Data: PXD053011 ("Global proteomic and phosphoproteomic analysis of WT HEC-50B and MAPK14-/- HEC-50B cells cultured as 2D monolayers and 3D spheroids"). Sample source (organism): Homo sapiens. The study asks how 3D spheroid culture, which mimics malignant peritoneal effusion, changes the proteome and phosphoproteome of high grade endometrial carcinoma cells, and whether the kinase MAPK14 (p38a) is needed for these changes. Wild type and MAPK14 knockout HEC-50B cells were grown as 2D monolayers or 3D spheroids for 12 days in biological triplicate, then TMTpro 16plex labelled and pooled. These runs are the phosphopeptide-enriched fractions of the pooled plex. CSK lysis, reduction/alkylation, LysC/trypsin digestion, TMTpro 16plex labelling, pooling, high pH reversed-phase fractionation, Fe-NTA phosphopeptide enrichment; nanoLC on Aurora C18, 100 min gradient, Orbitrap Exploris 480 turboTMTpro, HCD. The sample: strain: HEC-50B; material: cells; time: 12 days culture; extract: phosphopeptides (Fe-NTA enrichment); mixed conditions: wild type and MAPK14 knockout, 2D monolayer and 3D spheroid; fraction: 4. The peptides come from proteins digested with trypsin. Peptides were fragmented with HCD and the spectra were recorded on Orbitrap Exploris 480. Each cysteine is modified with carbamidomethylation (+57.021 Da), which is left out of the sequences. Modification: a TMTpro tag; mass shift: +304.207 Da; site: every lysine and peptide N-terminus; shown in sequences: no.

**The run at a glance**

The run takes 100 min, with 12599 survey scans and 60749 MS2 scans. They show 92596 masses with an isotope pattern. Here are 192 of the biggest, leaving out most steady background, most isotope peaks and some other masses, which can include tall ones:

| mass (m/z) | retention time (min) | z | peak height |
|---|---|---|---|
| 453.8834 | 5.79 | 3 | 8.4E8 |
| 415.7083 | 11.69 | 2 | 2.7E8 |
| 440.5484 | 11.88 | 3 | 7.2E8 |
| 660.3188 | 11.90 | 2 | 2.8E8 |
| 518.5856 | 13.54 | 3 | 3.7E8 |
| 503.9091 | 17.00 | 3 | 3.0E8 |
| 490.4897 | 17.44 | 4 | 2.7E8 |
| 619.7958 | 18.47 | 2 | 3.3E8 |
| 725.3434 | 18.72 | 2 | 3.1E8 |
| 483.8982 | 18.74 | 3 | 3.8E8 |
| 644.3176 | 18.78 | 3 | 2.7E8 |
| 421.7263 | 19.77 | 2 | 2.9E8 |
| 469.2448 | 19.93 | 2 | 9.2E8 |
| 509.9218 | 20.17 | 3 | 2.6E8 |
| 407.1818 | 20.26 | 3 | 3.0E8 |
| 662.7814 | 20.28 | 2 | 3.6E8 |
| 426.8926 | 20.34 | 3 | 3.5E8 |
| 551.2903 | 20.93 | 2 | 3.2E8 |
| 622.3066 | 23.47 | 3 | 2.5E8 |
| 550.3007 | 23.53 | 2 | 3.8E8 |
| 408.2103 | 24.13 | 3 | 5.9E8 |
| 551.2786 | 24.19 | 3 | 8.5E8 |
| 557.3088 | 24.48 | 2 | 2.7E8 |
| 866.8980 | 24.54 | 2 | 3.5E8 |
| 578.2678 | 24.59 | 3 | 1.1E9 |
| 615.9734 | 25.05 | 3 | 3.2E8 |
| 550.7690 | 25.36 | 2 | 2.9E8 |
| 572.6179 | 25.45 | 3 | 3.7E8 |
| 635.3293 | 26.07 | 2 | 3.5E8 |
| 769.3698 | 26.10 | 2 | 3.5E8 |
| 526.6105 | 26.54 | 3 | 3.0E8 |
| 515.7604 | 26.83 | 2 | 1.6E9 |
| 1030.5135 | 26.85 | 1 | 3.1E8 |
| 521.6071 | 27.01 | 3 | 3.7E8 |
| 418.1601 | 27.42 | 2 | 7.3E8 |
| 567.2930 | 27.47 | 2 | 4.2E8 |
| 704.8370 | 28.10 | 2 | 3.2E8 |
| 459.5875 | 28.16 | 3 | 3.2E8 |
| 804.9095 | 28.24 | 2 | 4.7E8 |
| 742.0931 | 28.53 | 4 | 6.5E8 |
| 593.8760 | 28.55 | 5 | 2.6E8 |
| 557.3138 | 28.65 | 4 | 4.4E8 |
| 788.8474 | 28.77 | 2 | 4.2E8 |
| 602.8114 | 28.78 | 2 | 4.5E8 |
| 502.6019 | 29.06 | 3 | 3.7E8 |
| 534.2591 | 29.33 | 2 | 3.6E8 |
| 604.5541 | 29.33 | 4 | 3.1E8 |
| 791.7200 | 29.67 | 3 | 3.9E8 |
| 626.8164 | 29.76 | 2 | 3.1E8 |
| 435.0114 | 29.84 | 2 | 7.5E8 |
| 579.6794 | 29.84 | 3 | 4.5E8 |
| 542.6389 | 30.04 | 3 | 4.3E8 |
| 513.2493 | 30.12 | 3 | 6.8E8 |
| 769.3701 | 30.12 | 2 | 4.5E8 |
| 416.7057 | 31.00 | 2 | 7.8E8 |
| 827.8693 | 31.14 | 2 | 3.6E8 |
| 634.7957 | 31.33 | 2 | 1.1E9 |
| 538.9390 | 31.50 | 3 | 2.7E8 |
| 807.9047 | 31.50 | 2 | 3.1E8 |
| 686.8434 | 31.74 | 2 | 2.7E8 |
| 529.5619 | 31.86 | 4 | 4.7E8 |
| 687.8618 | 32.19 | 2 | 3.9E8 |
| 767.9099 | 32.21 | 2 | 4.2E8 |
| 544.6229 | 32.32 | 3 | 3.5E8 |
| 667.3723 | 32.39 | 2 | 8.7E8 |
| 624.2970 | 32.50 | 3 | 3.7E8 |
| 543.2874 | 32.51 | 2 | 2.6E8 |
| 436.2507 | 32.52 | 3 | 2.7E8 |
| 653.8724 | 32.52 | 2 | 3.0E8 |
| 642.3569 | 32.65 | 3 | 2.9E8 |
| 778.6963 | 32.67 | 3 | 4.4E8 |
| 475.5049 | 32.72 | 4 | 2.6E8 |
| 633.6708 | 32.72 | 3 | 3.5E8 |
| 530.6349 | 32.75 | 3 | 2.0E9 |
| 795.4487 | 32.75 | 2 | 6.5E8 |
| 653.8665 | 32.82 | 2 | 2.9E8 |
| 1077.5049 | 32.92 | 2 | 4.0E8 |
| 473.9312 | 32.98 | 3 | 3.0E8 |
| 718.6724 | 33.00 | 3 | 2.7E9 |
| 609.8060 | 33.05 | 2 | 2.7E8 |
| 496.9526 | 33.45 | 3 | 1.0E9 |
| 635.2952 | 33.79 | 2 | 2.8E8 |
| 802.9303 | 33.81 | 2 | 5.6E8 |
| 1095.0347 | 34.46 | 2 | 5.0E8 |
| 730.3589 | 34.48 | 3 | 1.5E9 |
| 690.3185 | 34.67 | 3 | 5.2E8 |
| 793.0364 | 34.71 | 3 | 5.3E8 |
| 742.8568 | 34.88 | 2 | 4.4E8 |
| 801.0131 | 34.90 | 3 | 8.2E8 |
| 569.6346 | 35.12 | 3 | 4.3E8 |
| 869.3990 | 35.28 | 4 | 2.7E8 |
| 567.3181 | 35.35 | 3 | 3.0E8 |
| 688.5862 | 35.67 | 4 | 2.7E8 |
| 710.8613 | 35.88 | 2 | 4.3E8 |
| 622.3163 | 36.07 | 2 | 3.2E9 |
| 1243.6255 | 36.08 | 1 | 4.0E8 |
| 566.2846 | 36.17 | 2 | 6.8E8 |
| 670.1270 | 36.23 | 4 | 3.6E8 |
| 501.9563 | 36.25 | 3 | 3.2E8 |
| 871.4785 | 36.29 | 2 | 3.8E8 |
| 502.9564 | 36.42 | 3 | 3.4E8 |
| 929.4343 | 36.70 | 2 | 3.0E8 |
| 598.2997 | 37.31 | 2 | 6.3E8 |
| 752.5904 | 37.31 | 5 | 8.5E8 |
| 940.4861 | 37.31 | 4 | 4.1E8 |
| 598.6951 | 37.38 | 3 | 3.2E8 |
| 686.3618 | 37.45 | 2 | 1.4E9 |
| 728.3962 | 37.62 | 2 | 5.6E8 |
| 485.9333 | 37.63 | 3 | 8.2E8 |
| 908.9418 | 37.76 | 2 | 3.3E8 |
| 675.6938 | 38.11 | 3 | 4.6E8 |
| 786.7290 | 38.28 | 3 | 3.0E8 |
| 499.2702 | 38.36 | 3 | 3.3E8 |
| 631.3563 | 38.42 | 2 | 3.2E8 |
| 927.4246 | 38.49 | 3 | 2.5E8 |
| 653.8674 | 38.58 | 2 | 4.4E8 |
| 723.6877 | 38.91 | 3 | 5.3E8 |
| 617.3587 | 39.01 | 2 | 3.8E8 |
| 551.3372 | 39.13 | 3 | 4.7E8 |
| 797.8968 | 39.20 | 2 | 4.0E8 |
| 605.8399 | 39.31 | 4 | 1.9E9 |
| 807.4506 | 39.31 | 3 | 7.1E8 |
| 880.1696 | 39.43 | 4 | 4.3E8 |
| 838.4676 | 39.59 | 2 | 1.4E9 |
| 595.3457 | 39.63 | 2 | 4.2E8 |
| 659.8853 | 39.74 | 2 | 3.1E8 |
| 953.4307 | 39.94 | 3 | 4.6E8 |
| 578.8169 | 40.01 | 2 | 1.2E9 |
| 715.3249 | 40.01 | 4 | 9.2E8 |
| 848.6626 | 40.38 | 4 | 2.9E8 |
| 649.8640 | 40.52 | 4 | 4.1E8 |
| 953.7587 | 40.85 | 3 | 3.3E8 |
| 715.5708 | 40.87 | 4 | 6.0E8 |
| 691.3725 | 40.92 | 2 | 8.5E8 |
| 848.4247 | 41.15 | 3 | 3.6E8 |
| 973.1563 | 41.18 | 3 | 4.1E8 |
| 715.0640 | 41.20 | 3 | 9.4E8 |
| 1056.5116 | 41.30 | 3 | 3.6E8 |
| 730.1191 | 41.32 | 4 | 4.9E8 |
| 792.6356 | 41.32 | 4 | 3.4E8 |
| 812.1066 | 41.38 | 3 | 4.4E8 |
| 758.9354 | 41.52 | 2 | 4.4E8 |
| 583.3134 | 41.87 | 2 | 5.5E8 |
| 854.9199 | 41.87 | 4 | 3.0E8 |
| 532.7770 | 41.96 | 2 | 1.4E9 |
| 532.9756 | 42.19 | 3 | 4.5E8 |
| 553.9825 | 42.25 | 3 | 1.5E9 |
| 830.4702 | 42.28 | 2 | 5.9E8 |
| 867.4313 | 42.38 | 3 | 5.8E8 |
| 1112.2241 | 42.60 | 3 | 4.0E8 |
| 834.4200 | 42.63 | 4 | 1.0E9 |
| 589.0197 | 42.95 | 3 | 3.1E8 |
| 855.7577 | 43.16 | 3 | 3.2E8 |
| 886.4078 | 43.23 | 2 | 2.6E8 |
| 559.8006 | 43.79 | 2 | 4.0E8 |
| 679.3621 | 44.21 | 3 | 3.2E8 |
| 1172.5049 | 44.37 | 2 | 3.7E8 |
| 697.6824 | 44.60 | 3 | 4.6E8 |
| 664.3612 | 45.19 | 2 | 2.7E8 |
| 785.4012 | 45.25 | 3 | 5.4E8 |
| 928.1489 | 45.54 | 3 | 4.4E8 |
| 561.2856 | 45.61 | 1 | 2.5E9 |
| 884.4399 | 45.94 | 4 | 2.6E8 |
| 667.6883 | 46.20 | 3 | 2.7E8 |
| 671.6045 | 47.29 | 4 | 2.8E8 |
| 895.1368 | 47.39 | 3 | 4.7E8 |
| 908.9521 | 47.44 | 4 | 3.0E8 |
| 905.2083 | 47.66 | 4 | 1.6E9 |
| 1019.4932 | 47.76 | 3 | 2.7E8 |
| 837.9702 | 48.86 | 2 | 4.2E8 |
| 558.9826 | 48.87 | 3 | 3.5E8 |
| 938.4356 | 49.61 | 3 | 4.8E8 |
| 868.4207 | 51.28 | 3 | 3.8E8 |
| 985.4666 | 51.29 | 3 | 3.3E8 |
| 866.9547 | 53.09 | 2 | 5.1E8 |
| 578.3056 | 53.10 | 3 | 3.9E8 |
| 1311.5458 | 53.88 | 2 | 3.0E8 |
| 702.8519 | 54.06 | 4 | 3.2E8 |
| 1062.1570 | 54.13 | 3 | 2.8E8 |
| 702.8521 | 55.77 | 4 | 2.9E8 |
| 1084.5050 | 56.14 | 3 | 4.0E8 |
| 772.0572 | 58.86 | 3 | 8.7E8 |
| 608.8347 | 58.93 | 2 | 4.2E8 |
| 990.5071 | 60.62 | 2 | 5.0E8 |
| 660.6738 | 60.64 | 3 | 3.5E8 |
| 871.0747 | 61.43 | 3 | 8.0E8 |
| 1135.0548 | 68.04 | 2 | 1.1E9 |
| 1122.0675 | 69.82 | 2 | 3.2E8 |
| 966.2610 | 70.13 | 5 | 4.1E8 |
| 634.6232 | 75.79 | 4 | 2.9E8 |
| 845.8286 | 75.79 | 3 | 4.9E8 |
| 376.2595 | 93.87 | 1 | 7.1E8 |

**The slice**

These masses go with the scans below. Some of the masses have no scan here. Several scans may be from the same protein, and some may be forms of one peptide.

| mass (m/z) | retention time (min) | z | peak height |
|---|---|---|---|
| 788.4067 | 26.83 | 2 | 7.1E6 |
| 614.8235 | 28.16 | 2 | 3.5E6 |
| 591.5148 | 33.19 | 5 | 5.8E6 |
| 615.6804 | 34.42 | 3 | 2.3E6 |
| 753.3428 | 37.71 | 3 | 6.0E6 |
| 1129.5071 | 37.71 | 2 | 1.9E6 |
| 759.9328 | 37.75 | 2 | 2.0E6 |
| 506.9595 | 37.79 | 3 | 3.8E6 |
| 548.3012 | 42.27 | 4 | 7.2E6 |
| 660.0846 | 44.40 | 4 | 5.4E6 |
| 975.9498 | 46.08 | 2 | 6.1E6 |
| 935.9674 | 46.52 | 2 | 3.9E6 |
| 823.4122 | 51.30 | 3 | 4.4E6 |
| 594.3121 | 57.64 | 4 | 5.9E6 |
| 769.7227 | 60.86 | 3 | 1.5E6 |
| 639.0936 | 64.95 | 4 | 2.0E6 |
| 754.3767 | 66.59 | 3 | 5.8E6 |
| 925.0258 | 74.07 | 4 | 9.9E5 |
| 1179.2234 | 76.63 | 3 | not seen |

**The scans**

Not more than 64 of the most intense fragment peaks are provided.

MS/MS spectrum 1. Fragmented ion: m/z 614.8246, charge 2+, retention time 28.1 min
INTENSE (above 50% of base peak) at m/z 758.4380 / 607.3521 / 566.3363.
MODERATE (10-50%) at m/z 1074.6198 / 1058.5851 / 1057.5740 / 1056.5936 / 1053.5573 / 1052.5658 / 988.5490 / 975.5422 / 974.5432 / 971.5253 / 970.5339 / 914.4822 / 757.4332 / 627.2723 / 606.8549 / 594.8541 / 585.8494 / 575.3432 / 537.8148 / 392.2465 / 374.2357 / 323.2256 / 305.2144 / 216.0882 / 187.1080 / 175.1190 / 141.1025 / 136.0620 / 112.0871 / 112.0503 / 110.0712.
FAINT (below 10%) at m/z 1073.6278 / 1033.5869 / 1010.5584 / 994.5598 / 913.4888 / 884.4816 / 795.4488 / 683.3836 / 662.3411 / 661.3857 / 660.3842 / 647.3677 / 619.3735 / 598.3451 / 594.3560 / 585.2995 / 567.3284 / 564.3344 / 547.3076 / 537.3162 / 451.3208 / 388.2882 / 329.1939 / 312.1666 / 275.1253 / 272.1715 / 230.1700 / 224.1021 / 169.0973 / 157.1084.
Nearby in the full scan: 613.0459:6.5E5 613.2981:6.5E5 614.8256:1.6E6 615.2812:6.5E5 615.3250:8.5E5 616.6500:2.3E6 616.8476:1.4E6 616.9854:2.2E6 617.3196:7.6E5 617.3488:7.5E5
Peak labels: 175.1190 y1; 305.2144 intact tag; 757.4332 y7; 112.0871 R-NH3 immonium; 660.3842 y6; 157.1084 y1-H2O; 272.1715 y2
Plausible peptides:
- S[+79.9663]PPPPPPR, good, 90%
From: SRC kinase signaling inhibitor 1 (SRCIN1, Q9C0H9) (or a close relative)

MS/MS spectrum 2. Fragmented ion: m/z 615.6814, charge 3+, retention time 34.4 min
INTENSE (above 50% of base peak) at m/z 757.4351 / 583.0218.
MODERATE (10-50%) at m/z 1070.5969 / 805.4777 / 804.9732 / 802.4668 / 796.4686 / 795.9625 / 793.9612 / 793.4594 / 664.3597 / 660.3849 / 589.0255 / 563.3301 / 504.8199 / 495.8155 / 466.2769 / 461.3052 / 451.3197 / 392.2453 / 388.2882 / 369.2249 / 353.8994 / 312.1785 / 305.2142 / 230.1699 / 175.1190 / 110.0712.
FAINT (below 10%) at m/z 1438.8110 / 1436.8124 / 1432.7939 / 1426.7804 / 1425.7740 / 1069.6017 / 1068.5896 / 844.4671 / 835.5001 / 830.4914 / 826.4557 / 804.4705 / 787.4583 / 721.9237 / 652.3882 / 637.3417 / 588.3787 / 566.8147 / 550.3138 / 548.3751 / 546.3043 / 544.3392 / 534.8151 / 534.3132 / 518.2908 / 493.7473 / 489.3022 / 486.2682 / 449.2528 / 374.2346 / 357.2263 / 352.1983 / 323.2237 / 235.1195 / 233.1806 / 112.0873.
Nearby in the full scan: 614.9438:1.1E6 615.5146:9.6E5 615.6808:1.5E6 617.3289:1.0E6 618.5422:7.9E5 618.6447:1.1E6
Against scan 1, the neutral mass is about 616.39 Da heavier. Shared peaks include scan 1's y1, y6 and y7.
Peak labels: 757.4351 y7; 583.0218 parent-H3PO4 3+; 495.8155 b4-H3PO4 2+; 175.1190 y1; 563.3301 y5; 305.2142 intact tag; 660.3849 y6; 466.2769 y4; 369.2249 y3; 1070.5969 b4-H2O; 461.3052 b3 2+; 352.1983 y3-NH3; 546.3043 y5-NH3; 826.4557 y8-H3PO4; 449.2528 y4-NH3; 489.3022 b2; 544.3392 b5-H3PO4 2+; 112.0873 R-NH3 immonium; 486.2682 internal PPPPP
Plausible peptides:
- PSKS[+79.9663]PPPPPPR, firm, 98%
From: SRC kinase signaling inhibitor 1 (SRCIN1, Q9C0H9)

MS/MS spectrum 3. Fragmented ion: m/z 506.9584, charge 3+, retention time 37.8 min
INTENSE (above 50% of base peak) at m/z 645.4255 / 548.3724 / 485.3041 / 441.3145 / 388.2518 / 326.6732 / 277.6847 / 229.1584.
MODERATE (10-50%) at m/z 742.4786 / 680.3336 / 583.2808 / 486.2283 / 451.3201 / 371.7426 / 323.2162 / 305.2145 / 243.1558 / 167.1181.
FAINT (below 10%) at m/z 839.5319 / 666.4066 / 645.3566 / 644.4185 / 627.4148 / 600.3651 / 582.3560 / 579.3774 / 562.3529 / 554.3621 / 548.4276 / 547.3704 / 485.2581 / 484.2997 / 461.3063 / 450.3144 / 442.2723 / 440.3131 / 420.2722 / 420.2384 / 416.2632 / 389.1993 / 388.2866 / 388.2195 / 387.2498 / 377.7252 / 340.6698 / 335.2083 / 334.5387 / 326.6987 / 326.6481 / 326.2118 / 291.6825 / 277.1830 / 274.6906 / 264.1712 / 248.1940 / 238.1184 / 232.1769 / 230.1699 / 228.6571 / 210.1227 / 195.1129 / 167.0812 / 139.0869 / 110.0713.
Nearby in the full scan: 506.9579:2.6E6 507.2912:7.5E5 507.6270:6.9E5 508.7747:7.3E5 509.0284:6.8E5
Peak labels: 548.3724 y2; 645.4255 y3; 485.3041 b2-H3PO4; 451.3201 y1; 742.4786 y4; 486.2283 b1; 583.2808 b2; 323.2162 y3 2+; 305.2145 intact tag; 167.1181 internal PP-CO; 371.7426 y4 2+; 680.3336 b3; 195.1129 internal PP; 274.6906 y2 2+; 420.2722 y5 2+; 582.3560 b3-H3PO4; 839.5319 y5; 627.4148 y3-H2O
Plausible peptides:
- T[+79.9663]PPPPPPK, firm, 99%
From: Dedicator of cytokinesis protein 1 (DOCK1, Q14185)

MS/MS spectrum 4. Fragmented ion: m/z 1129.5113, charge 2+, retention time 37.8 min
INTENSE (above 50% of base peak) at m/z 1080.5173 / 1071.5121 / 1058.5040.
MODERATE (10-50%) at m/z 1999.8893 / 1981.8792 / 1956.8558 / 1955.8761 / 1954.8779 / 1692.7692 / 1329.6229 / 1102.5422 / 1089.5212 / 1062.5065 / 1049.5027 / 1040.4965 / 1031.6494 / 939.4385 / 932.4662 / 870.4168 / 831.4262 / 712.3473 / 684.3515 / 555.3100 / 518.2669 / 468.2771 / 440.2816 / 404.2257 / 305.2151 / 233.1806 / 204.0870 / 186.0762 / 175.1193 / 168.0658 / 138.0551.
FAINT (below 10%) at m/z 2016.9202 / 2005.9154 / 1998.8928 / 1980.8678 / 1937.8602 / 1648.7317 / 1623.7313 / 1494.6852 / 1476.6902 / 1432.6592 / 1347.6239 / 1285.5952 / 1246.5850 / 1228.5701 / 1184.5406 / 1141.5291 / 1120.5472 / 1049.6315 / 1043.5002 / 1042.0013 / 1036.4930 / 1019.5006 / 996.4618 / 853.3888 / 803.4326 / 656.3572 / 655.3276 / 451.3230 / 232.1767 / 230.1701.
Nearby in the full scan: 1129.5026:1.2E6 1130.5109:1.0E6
Peak labels: 1080.5173 parent-H3PO4 2+; 468.2771 b1; 870.4168 y8; 684.3515 b3; 440.2816 a1; 831.4262 b4; 305.2151 intact tag; 555.3100 b2; 712.3473 y6; 932.4662 b5; 1692.7692 y16-H3PO4; 175.1193 y1; 518.2669 y4; 939.4385 y9-H3PO4; 1329.6229 y13-H3PO4; 1102.5422 b7-H2O; 404.2257 y3; 655.3276 y5; 1228.5701 y12-H3PO4; 656.3572 a3; 1120.5472 b7; 1019.5006 b6; 1476.6902 y14-H3PO4; 1141.5291 y11-H3PO4; 853.3888 y8-NH3
Plausible peptides:
- YSEFTSTTS[+79.9663]GTGHNQTR, firm, 98%
From: Adhesion G protein-coupled receptor E5 (ADGRE5, P48960)

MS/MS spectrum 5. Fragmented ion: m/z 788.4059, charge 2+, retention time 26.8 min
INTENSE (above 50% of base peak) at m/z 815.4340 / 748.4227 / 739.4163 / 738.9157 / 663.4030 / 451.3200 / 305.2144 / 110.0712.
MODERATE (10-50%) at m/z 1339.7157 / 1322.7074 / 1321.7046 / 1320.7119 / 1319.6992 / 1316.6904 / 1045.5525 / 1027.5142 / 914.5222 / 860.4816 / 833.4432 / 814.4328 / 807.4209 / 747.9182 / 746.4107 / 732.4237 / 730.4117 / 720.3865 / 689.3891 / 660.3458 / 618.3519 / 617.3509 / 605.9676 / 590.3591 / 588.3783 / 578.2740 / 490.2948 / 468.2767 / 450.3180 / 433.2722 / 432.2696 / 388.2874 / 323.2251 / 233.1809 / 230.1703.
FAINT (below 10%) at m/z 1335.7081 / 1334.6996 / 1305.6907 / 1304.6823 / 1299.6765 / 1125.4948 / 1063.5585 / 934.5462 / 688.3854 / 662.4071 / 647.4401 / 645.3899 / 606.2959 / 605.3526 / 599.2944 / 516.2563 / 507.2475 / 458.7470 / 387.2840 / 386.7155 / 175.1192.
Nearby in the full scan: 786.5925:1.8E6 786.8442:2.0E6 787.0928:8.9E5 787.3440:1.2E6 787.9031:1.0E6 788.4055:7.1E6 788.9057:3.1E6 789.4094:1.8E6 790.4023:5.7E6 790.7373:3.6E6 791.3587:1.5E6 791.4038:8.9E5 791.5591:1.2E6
Peak labels: 739.4163 parent-H3PO4 2+; 663.4030 y3; 815.4340 b6-H3PO4; 451.3200 y1; 305.2144 intact tag; 618.3519 b3; 1045.5525 y8-H3PO4; 433.2722 b1; 689.3891 b4; 1027.5142 b8-H3PO4; 746.4107 b5; 732.4237 y4-H3PO4; 860.4816 y6-H3PO4; 590.3591 a3; 490.2948 b2; 645.3899 y3-H2O; 1125.4948 b8
Plausible peptides:
- QGQAGS[+79.9663]PDK, firm, 99%
From: SRC kinase signaling inhibitor 1 (SRCIN1, Q9C0H9)

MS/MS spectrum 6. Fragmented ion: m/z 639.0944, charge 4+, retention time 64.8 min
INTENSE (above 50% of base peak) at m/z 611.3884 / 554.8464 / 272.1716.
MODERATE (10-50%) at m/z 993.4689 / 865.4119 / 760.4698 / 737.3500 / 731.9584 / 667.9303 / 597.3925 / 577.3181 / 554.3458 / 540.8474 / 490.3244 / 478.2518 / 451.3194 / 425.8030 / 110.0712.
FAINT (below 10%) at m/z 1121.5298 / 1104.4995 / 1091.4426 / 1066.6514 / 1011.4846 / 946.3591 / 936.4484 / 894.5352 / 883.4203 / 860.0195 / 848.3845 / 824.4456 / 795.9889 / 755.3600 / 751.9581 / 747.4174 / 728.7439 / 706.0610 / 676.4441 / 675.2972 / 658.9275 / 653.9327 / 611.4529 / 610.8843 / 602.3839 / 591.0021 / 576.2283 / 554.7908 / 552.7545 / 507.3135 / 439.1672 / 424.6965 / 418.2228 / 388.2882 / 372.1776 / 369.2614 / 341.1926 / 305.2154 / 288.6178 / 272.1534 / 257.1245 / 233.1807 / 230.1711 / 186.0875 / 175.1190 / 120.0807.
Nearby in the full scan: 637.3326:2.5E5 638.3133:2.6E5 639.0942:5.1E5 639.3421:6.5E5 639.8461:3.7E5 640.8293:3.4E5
Peak labels: 554.8464 b4 2+; 611.3884 b5 2+; 272.1716 y2; 667.9303 b6 2+; 478.2518 y4-H3PO4; 993.4689 y9-H3PO4; 490.3244 b3 2+; 760.4698 b8 2+; 737.3500 y6-H3PO4; 110.0712 H immonium; 731.9584 b7 2+; 865.4119 y7-H3PO4; 577.3181 y5-H3PO4; 425.8030 b2 2+; 1121.5298 y10-H3PO4; 175.1190 y1; 795.9889 b9 2+; 369.2614 b1 2+; 186.0875 internal QG; 257.1245 internal QGA; 341.1926 y3-H3PO4; 936.4484 y8-H3PO4; 305.2154 intact tag; 288.6178 y4 2+; 860.0195 b10 2+; 439.1672 y3; 576.2283 y4; 675.2972 y5; 751.9581 b8-NH3 2+; 372.1776 internal LEE; 658.9275 b6-H2O 2+; 946.3591 y7-NH3; 602.3839 b5-H2O 2+; 1091.4426 y9
Plausible peptides:
- KLEELIQGAQCVHS[+79.9663]PR, firm, 99%
From: Superkiller complex protein 2 (SKIC2, Q15477)

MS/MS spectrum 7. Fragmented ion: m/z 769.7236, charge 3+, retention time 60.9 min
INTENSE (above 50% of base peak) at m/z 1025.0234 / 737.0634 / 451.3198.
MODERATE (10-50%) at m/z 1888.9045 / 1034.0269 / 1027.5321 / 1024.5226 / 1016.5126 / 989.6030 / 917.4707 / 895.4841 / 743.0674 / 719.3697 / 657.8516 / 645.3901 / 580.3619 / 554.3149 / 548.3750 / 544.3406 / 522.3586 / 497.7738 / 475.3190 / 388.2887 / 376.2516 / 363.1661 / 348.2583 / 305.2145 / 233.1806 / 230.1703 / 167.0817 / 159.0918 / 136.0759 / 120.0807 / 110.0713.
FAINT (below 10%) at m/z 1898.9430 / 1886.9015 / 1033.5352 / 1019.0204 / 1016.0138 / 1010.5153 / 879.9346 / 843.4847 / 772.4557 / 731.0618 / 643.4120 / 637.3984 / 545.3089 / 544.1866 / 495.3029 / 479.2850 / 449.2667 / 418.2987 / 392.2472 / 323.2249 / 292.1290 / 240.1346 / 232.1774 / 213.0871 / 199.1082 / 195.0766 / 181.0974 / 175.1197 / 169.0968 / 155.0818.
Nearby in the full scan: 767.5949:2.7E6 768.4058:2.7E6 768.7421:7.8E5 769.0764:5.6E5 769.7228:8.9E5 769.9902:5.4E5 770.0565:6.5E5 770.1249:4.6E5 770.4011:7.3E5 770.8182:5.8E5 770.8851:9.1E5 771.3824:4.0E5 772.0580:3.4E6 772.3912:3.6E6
Peak labels: 737.0634 parent-H3PO4 3+; 451.3198 y1; 305.2145 intact tag; 376.2516 b1; 580.3619 y2; 895.4841 y4; 475.3190 b2; 657.8516 b10-H3PO4 2+; 719.3697 y9 2+; 544.3406 b3-H3PO4; 917.4707 y13-H3PO4 2+; 159.0918 W immonium; 348.2583 a1; 1010.5153 y5; 643.4120 b4-H3PO4; 879.9346 b13-H3PO4 2+; 772.4557 b5-H3PO4; 843.4847 b6-H3PO4
Plausible peptides:
- AVS[+79.9663]VEAAERDWEEK, firm, 99%
From: SRC kinase signaling inhibitor 1 (SRCIN1, Q9C0H9)

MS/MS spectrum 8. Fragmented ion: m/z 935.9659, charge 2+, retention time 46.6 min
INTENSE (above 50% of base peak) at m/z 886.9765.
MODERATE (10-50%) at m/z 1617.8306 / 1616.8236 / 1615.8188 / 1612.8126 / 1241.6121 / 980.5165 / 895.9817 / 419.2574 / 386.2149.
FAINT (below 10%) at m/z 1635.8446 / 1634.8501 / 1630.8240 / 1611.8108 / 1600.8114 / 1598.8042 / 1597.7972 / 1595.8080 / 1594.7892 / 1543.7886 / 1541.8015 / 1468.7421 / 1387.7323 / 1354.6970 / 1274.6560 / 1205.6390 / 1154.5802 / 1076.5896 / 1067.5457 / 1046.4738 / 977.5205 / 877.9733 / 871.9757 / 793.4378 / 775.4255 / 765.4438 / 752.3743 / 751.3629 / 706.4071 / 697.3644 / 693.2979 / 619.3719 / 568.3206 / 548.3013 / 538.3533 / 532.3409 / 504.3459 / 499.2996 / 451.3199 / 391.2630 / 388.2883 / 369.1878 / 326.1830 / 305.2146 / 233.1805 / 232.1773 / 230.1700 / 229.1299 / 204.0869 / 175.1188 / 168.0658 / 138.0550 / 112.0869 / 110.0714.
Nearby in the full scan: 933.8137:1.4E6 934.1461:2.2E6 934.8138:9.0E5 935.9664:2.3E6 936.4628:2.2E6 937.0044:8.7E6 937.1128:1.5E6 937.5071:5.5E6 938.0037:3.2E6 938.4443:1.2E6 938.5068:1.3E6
Peak labels: 886.9765 parent-H3PO4 2+; 386.2149 y4; 419.2574 b1; 1241.6121 y13-H3PO4; 980.5165 y10-H3PO4; 499.2996 y5; 793.4378 b5; 532.3409 b2; 369.1878 y4-NH3; 305.2146 intact tag; 706.4071 b4; 568.3206 y6-H3PO4; 1154.5802 y12-H3PO4; 1354.6970 y14-H3PO4; 1067.5457 y11-H3PO4; 697.3644 y7-H3PO4; 1387.7323 b11-H3PO4; 977.5205 b7; 1274.6560 b10-H3PO4; 619.3719 b3; 175.1188 y1; 504.3459 a2; 775.4255 b5-H2O; 1076.5896 b8; 765.4438 a5; 1205.6390 b9; 391.2630 a1; 1541.8015 b13-H3PO4; 112.0869 R-NH3 immonium
Plausible peptides:
- NISSSPSVES[+79.9663]LPGGR, firm, 99%
From: TBC1 domain family member 5 (TBC1D5, Q92609)

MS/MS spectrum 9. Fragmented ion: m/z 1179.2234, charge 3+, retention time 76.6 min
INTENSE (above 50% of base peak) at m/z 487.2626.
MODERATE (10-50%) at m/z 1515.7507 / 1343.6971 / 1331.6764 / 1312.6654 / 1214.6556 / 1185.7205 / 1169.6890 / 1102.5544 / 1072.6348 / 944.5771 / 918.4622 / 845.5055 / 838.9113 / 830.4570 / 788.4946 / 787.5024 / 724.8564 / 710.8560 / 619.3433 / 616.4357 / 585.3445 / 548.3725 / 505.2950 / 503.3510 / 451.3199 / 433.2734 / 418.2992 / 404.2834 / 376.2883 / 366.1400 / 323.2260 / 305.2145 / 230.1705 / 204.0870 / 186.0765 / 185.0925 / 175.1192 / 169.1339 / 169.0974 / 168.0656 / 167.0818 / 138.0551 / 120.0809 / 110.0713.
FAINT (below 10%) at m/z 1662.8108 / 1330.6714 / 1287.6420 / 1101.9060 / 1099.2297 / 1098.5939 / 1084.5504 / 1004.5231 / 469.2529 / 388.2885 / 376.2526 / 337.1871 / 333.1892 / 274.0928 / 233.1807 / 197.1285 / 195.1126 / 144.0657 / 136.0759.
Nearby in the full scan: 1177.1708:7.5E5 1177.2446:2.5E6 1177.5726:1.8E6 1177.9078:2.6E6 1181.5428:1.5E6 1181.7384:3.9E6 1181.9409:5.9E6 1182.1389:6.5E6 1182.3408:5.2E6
Peak labels: 830.4570 b5; 305.2145 intact tag; 110.0713 H immonium; 505.2950 b2; 175.1192 y1; 838.9113 b13-H3PO4 2+; 120.0809 F immonium; 1515.7507 y13; 1214.6556 y10; 724.8564 b11-H3PO4 2+; 1343.6971 y11; 1662.8108 y14; 376.2526 b1
Plausible peptides:
- AEPLDPEADS[+79.9663]HVEVFGDEPEQQLSPIFR, good, 90%
From: Neurensin-2 (NRSN2, Q9GZP1)

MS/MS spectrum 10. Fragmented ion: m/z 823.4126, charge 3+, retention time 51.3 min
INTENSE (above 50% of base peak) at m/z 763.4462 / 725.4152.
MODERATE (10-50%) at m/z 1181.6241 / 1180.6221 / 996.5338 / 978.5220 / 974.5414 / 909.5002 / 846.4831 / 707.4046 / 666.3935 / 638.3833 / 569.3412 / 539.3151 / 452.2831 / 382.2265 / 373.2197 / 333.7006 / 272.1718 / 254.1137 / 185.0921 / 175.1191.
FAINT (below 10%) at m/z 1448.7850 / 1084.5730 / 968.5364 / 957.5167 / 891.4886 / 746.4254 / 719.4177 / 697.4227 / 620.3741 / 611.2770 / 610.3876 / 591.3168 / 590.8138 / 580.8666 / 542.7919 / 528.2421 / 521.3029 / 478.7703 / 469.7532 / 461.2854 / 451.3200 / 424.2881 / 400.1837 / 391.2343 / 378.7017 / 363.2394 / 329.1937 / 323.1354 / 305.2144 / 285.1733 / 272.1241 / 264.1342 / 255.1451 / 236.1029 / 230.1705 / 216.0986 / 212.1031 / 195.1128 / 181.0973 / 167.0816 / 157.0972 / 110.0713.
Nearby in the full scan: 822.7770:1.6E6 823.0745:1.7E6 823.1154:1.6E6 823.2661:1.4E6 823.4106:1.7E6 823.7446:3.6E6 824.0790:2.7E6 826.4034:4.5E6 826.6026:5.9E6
Peak labels: 763.4462 y7; 725.4152 b4; 638.3833 b3; 666.3935 y6; 569.3412 y5; 846.4831 y8-H3PO4; 373.2197 y3; 1181.6241 b9 13C; 539.3151 b2; 996.5338 b7; 272.1718 y2; 452.2831 b1; 1180.6221 b9; 909.5002 b6; 978.5220 b7-H2O; 254.1137 internal SPS-H2O; 333.7006 y6 2+; 707.4046 b4-H2O; 974.5414 y9-H3PO4; 382.2265 y7 2+; 185.0921 internal SP; 175.1191 y1; 968.5364 a7; 610.3876 a3; 167.0816 internal SP-H2O; 157.0972 internal SP-CO; 305.2144 intact tag; 620.3741 b3-H2O; 400.1837 internal PSSQ; 195.1128 internal PP; 697.4227 a4; 391.2343 internal PPPV; 272.1241 internal SPS; 891.4886 b6-H2O; 521.3029 b2-H2O; 424.2881 a1; 746.4254 y7-NH3; 216.0986 internal SQ; 528.2421 internal PSSQQ; 285.1733 y5 2+; 255.1451 y2-NH3
Plausible peptides:
- FSVSPSSPSSQQT[+79.9663]PPPVTPR via the M+1 peak, firm, 98%
From: Dedicator of cytokinesis protein 1 (DOCK1, Q14185)

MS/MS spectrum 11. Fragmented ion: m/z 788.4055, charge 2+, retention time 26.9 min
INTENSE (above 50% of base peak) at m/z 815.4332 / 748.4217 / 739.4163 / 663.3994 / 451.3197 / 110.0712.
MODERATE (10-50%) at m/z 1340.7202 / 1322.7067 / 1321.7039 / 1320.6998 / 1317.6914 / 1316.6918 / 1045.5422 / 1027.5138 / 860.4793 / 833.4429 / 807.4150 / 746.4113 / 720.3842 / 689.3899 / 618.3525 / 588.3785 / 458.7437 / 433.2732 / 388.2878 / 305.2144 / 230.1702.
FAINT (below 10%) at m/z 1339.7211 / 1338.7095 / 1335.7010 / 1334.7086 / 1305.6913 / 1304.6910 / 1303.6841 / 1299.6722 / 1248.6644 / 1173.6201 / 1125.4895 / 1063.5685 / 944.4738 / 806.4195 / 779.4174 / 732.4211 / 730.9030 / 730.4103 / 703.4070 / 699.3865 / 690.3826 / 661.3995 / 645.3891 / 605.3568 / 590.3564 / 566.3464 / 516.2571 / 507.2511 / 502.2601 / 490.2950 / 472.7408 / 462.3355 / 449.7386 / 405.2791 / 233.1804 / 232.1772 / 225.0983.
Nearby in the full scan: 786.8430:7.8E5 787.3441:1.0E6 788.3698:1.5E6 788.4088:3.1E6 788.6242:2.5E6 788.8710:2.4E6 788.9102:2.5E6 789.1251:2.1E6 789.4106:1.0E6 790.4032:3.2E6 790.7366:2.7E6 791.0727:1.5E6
Same precursor as scan 5 and at about the same time. The peaks in common include scan 5's b1, b2, b3, b4, b5, b8, y1 and y3.
Peak labels: 739.4163 parent-H3PO4 2+; 663.3994 y3; 451.3197 y1; 815.4332 b6-H3PO4; 305.2144 intact tag; 433.2732 b1; 618.3525 b3; 689.3899 b4; 1027.5138 b8-H3PO4; 746.4113 b5; 860.4793 y6-H3PO4; 490.2950 b2; 590.3564 a3; 732.4211 y4-H3PO4; 405.2791 a1; 1125.4895 b8; 566.3464 y2; 661.3995 a4; 645.3891 y3-H2O
Plausible peptides:
- QGQAGS[+79.9663]PDK, firm, 99%
From: SRC kinase signaling inhibitor 1 (SRCIN1, Q9C0H9)

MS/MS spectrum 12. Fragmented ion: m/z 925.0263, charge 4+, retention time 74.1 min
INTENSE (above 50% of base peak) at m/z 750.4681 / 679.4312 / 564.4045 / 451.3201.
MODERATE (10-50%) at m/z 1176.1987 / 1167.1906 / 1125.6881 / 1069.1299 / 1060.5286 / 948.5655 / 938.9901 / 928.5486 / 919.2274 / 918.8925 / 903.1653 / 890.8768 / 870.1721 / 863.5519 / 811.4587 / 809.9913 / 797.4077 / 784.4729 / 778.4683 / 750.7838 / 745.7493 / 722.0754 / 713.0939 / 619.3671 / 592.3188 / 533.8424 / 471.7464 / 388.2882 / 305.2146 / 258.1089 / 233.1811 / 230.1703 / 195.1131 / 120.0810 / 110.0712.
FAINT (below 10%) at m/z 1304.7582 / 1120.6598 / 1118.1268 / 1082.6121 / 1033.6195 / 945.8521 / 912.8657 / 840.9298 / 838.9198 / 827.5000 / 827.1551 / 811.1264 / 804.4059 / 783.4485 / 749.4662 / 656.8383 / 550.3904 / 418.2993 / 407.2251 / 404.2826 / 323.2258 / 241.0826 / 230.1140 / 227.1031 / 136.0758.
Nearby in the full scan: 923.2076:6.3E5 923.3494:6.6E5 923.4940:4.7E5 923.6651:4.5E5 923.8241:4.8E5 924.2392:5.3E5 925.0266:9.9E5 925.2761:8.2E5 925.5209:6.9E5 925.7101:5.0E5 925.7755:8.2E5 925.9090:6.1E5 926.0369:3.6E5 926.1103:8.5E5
Peak labels: 451.3201 y1; 750.4681 y4; 679.4312 y3; 564.4045 y2; 928.5486 b12-H3PO4 2+; 863.5519 y5; 533.8424 b4 2+; 809.9913 b9 2+; 1069.1299 b15-H3PO4 2+; 1125.6881 b16-H3PO4 2+; 305.2146 intact tag; 258.1089 internal QE; 745.7493 b15 3+; 1176.1987 b17-H3PO4 2+; 722.0754 b14 3+; 227.1031 internal EP; 1120.6598 y7; 783.4485 b16 3+; 230.1140 internal TQ; 1304.7582 b19-H3PO4 2+; 404.2826 b1; 1082.6121 b14 2+; 1118.1268 b15 2+; 1033.6195 b14-H3PO4 2+
Plausible peptides:
- VKTEPEGLRPAS[+79.9663]PLALTQEQLADLK, firm, 98%
From: Isoform 2 of Zinc finger protein GLI2 (GLI2, P10070-2)

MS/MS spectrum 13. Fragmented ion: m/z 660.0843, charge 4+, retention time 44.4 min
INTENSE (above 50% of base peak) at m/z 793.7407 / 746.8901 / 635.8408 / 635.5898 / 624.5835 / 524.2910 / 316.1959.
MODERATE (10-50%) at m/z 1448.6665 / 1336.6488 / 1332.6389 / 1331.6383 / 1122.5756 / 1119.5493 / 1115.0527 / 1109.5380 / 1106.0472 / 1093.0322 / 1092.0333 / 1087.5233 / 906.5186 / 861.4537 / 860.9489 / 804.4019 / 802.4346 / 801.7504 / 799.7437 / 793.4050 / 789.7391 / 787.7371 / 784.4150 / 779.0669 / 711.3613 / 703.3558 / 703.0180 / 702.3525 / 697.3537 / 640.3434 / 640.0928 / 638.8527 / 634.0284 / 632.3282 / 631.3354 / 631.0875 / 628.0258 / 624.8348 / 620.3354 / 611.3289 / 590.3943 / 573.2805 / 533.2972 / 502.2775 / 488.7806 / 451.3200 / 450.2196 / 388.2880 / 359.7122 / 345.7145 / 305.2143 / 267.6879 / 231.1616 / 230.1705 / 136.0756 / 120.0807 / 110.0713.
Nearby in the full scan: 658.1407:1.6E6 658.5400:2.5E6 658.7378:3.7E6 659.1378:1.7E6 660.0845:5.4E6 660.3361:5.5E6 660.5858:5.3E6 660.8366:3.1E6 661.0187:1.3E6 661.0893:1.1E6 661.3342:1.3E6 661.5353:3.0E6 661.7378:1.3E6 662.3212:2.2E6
Peak labels: 635.8408 parent-H3PO4 4+ 13C; 316.1959 b3-H3PO4 2+; 746.8901 y10 2+; 635.5898 parent-H3PO4 4+; 524.2910 b7-H3PO4 2+; 451.3200 y1; 804.4019 y11 2+; 638.8527 y8 2+; 120.0807 F immonium; 861.4537 y12 2+ 13C; 305.2143 intact tag; 590.3943 y2-NH3; 573.2805 b7 2+; 359.7122 b4-H3PO4 2+; 450.2196 b5-H2O 2+; 231.1616 b1 2+; 860.9489 y12 2+; 136.0756 Y immonium; 632.3282 b9-H3PO4 2+
Plausible peptides:
- RTS[+79.9663]STLDSEGTFNSYRK, fair, 80%
- RT[+79.9663]SSTLDSEGTFNSYRK, speculative, 10%
Same sequence; the site is what is uncertain.
From: TBC1 domain family member 5 (TBC1D5, Q92609)

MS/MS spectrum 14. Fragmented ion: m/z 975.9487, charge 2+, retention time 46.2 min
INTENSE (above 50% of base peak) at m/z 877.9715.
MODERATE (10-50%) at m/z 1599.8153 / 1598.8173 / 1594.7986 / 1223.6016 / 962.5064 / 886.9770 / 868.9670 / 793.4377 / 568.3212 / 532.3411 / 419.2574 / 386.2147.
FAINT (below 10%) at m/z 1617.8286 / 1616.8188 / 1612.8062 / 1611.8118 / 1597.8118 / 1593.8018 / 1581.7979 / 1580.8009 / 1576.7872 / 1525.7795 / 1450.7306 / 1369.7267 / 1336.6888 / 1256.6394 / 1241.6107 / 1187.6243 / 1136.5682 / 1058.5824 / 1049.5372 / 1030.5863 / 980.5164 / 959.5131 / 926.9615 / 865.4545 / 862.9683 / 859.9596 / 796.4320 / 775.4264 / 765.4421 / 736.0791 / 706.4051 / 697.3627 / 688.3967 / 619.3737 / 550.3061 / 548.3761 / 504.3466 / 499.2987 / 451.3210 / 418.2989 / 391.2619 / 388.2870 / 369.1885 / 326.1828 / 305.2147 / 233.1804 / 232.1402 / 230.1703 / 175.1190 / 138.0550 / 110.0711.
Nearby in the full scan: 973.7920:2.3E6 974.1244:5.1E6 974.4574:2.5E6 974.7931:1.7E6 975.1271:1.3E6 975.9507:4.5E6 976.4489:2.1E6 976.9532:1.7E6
Against scan 8, the neutral mass is about 79.97 Da heavier. Shared peaks include that scan's b1, b2, b3, b4, y1, y4 and y5.
Peak labels: 386.2147 y4; 419.2574 b1; 532.3411 b2; 568.3212 y6-H3PO4; 499.2987 y5; 775.4264 b5-H3PO4; 706.4051 b4; 697.3627 y7-H3PO4; 369.1885 y4-NH3; 980.5164 y10-H3PO4; 619.3737 b3; 926.9615 parent-H3PO4 2+; 175.1190 y1; 796.4320 y8-H3PO4; 305.2147 intact tag; 504.3466 a2; 1187.6243 b9-H3PO4; 959.5131 b7-H3PO4; 1058.5824 b8-H3PO4; 688.3967 b4-H2O; 391.2619 a1; 232.1402 y2
Plausible peptides:
- NISSS[+79.9663]PSVES[+79.9663]LPGGR, fair, 80%
- NISSSPS[+79.9663]VES[+79.9663]LPGGR, speculative, 20%
Same sequence; the site is what is uncertain.
From: TBC1 domain family member 5 (TBC1D5, Q92609)

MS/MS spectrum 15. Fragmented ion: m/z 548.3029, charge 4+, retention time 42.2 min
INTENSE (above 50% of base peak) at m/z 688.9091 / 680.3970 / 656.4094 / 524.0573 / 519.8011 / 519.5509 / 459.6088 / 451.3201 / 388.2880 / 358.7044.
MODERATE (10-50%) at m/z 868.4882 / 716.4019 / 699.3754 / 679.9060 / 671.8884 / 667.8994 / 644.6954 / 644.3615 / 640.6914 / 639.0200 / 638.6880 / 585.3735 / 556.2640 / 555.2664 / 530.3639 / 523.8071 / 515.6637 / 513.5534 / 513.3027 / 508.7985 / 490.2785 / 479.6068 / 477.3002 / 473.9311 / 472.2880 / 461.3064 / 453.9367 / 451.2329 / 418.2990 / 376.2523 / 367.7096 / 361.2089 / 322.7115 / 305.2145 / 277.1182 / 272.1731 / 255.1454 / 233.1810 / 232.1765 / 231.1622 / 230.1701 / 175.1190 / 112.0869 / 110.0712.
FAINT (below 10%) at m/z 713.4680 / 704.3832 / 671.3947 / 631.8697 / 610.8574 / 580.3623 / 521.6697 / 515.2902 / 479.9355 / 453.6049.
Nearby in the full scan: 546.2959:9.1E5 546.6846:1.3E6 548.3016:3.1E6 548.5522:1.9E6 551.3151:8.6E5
Peak labels: 459.6088 y12 3+; 656.4094 y6; 680.3970 y12-NH3 2+; 524.0573 parent-H3PO4 4+ 13C; 358.7044 b4-H3PO4 2+; 688.9091 y12 2+; 523.8071 parent-H3PO4 4+; 305.2145 intact tag; 716.4019 b4-H3PO4; 255.1454 y2-NH3; 175.1190 y1; 868.4882 y8; 472.2880 y4; 112.0869 R-NH3 immonium; 585.3735 y5; 679.9060 y12-H2O 2+; 272.1731 y2; 231.1622 b1 2+; 631.8697 y11-NH3 2+
Plausible peptides:
- RAS[+79.9663]DPVRRPDALSLPR, firm, 99%
From: Isoform 2 of Zinc finger protein GLI2 (GLI2, P10070-2) (or a close relative)

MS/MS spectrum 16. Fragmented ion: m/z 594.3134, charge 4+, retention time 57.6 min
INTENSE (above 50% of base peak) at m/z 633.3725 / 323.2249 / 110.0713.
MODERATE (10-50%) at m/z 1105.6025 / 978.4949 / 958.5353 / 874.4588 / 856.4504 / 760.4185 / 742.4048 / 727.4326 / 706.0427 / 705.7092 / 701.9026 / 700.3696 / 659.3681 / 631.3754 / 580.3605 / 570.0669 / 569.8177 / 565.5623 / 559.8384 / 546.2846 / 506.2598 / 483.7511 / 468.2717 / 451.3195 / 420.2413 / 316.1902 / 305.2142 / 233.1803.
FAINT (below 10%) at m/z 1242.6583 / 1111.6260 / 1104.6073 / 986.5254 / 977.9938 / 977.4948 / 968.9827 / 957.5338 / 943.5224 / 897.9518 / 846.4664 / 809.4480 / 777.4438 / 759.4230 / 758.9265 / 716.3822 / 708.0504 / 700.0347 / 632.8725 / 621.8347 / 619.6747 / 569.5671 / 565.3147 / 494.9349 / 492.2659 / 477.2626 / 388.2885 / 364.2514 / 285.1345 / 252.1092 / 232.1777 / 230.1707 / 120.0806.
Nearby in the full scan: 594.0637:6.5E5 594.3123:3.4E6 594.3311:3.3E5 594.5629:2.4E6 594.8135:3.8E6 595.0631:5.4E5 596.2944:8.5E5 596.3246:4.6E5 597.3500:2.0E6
Peak labels: 110.0713 H immonium; 420.2413 b1; 451.3195 y1; 580.3605 y2; 978.4949 y10 2+ 13C; 569.8177 parent-H3PO4 4+; 305.2142 intact tag; 570.0669 parent-H3PO4 4+ 13C; 483.7511 y5-NH3 2+; 856.4504 y8 2+; 977.9938 y10 2+; 492.2659 y5 2+; 968.9827 y10-H2O 2+; 897.9518 b9 2+
Plausible peptides:
- DSRS[+79.9663]KEEHHEK, fair, 65%
- DS[+79.9663]RSKEEHHEK, speculative, 30%
Same sequence; the site is what is uncertain.
From: Small ribosomal subunit protein bS1m (MRPS28, Q9Y2Q9)

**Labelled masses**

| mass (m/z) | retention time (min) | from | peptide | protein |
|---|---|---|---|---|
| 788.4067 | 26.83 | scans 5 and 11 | QGQAGS[+79.9663]PDK | SRCIN1 |
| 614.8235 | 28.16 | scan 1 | S[+79.9663]PPPPPPR | SRCIN1 (or a close relative) |
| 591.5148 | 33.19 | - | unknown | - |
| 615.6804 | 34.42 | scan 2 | PSKS[+79.9663]PPPPPPR | SRCIN1 |
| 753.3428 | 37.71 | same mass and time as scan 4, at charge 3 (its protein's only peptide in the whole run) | YSEFTSTTS[+79.9663]GTGHNQTR | ADGRE5 (rests on one peptide) |
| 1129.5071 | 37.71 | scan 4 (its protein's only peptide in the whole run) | YSEFTSTTS[+79.9663]GTGHNQTR | ADGRE5 (rests on one peptide) |
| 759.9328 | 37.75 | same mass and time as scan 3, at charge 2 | T[+79.9663]PPPPPPK | DOCK1 |
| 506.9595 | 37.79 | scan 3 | T[+79.9663]PPPPPPK | DOCK1 |
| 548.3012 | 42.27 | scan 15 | RAS[+79.9663]DPVRRPDALSLPR | GLI2 (or a close relative) |
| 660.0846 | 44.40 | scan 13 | RTS[+79.9663]STLDSEGTFNSYRK (site uncertain) | TBC1D5 |
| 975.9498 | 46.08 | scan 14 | NISSS[+79.9663]PSVES[+79.9663]LPGGR (site uncertain) | TBC1D5 |
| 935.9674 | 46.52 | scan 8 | NISSSPSVES[+79.9663]LPGGR | TBC1D5 |
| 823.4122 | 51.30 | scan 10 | FSVSPSSPSSQQT[+79.9663]PPPVTPR via the M+1 peak | DOCK1 |
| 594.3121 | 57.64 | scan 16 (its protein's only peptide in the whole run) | DSRS[+79.9663]KEEHHEK (site uncertain) | MRPS28 (rests on one peptide) |
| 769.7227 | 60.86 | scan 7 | AVS[+79.9663]VEAAERDWEEK | SRCIN1 |
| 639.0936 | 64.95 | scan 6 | KLEELIQGAQCVHS[+79.9663]PR | SKIC2 |
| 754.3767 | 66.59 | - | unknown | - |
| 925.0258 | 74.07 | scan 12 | VKTEPEGLRPAS[+79.9663]PLALTQEQLADLK | GLI2 |
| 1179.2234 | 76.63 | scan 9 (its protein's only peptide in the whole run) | AEPLDPEADS[+79.9663]HVEVFGDEPEQQLSPIFR | NRSN2 (rests on one peptide) |

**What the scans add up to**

- Scans 1, 2, 5, 7 and 11: 4 peptides of SRC kinase signaling inhibitor 1 (SRCIN1, Q9C0H9). These scans cover residues 905-918, 1000-1010 and 1113-1121 of its 1183 residues. 1 of the peptides could also come from a close relative.
- Scans 3 and 10: 2 peptides of Dedicator of cytokinesis protein 1 (DOCK1, Q14185). These scans cover residues 1755-1774 and 1844-1851 of its 1865 residues.
- Scans 8, 13 and 14: 2 peptides of TBC1 domain family member 5 (TBC1D5, Q92609). These scans cover residues 41-57 and 535-549 of its 795 residues.
- Scans 12 and 15: 2 peptides of Isoform 2 of Zinc finger protein GLI2 (GLI2, P10070-2). These scans cover residues 49-73 and 623-638 of its 1241 residues. 1 of the peptides could also come from a close relative.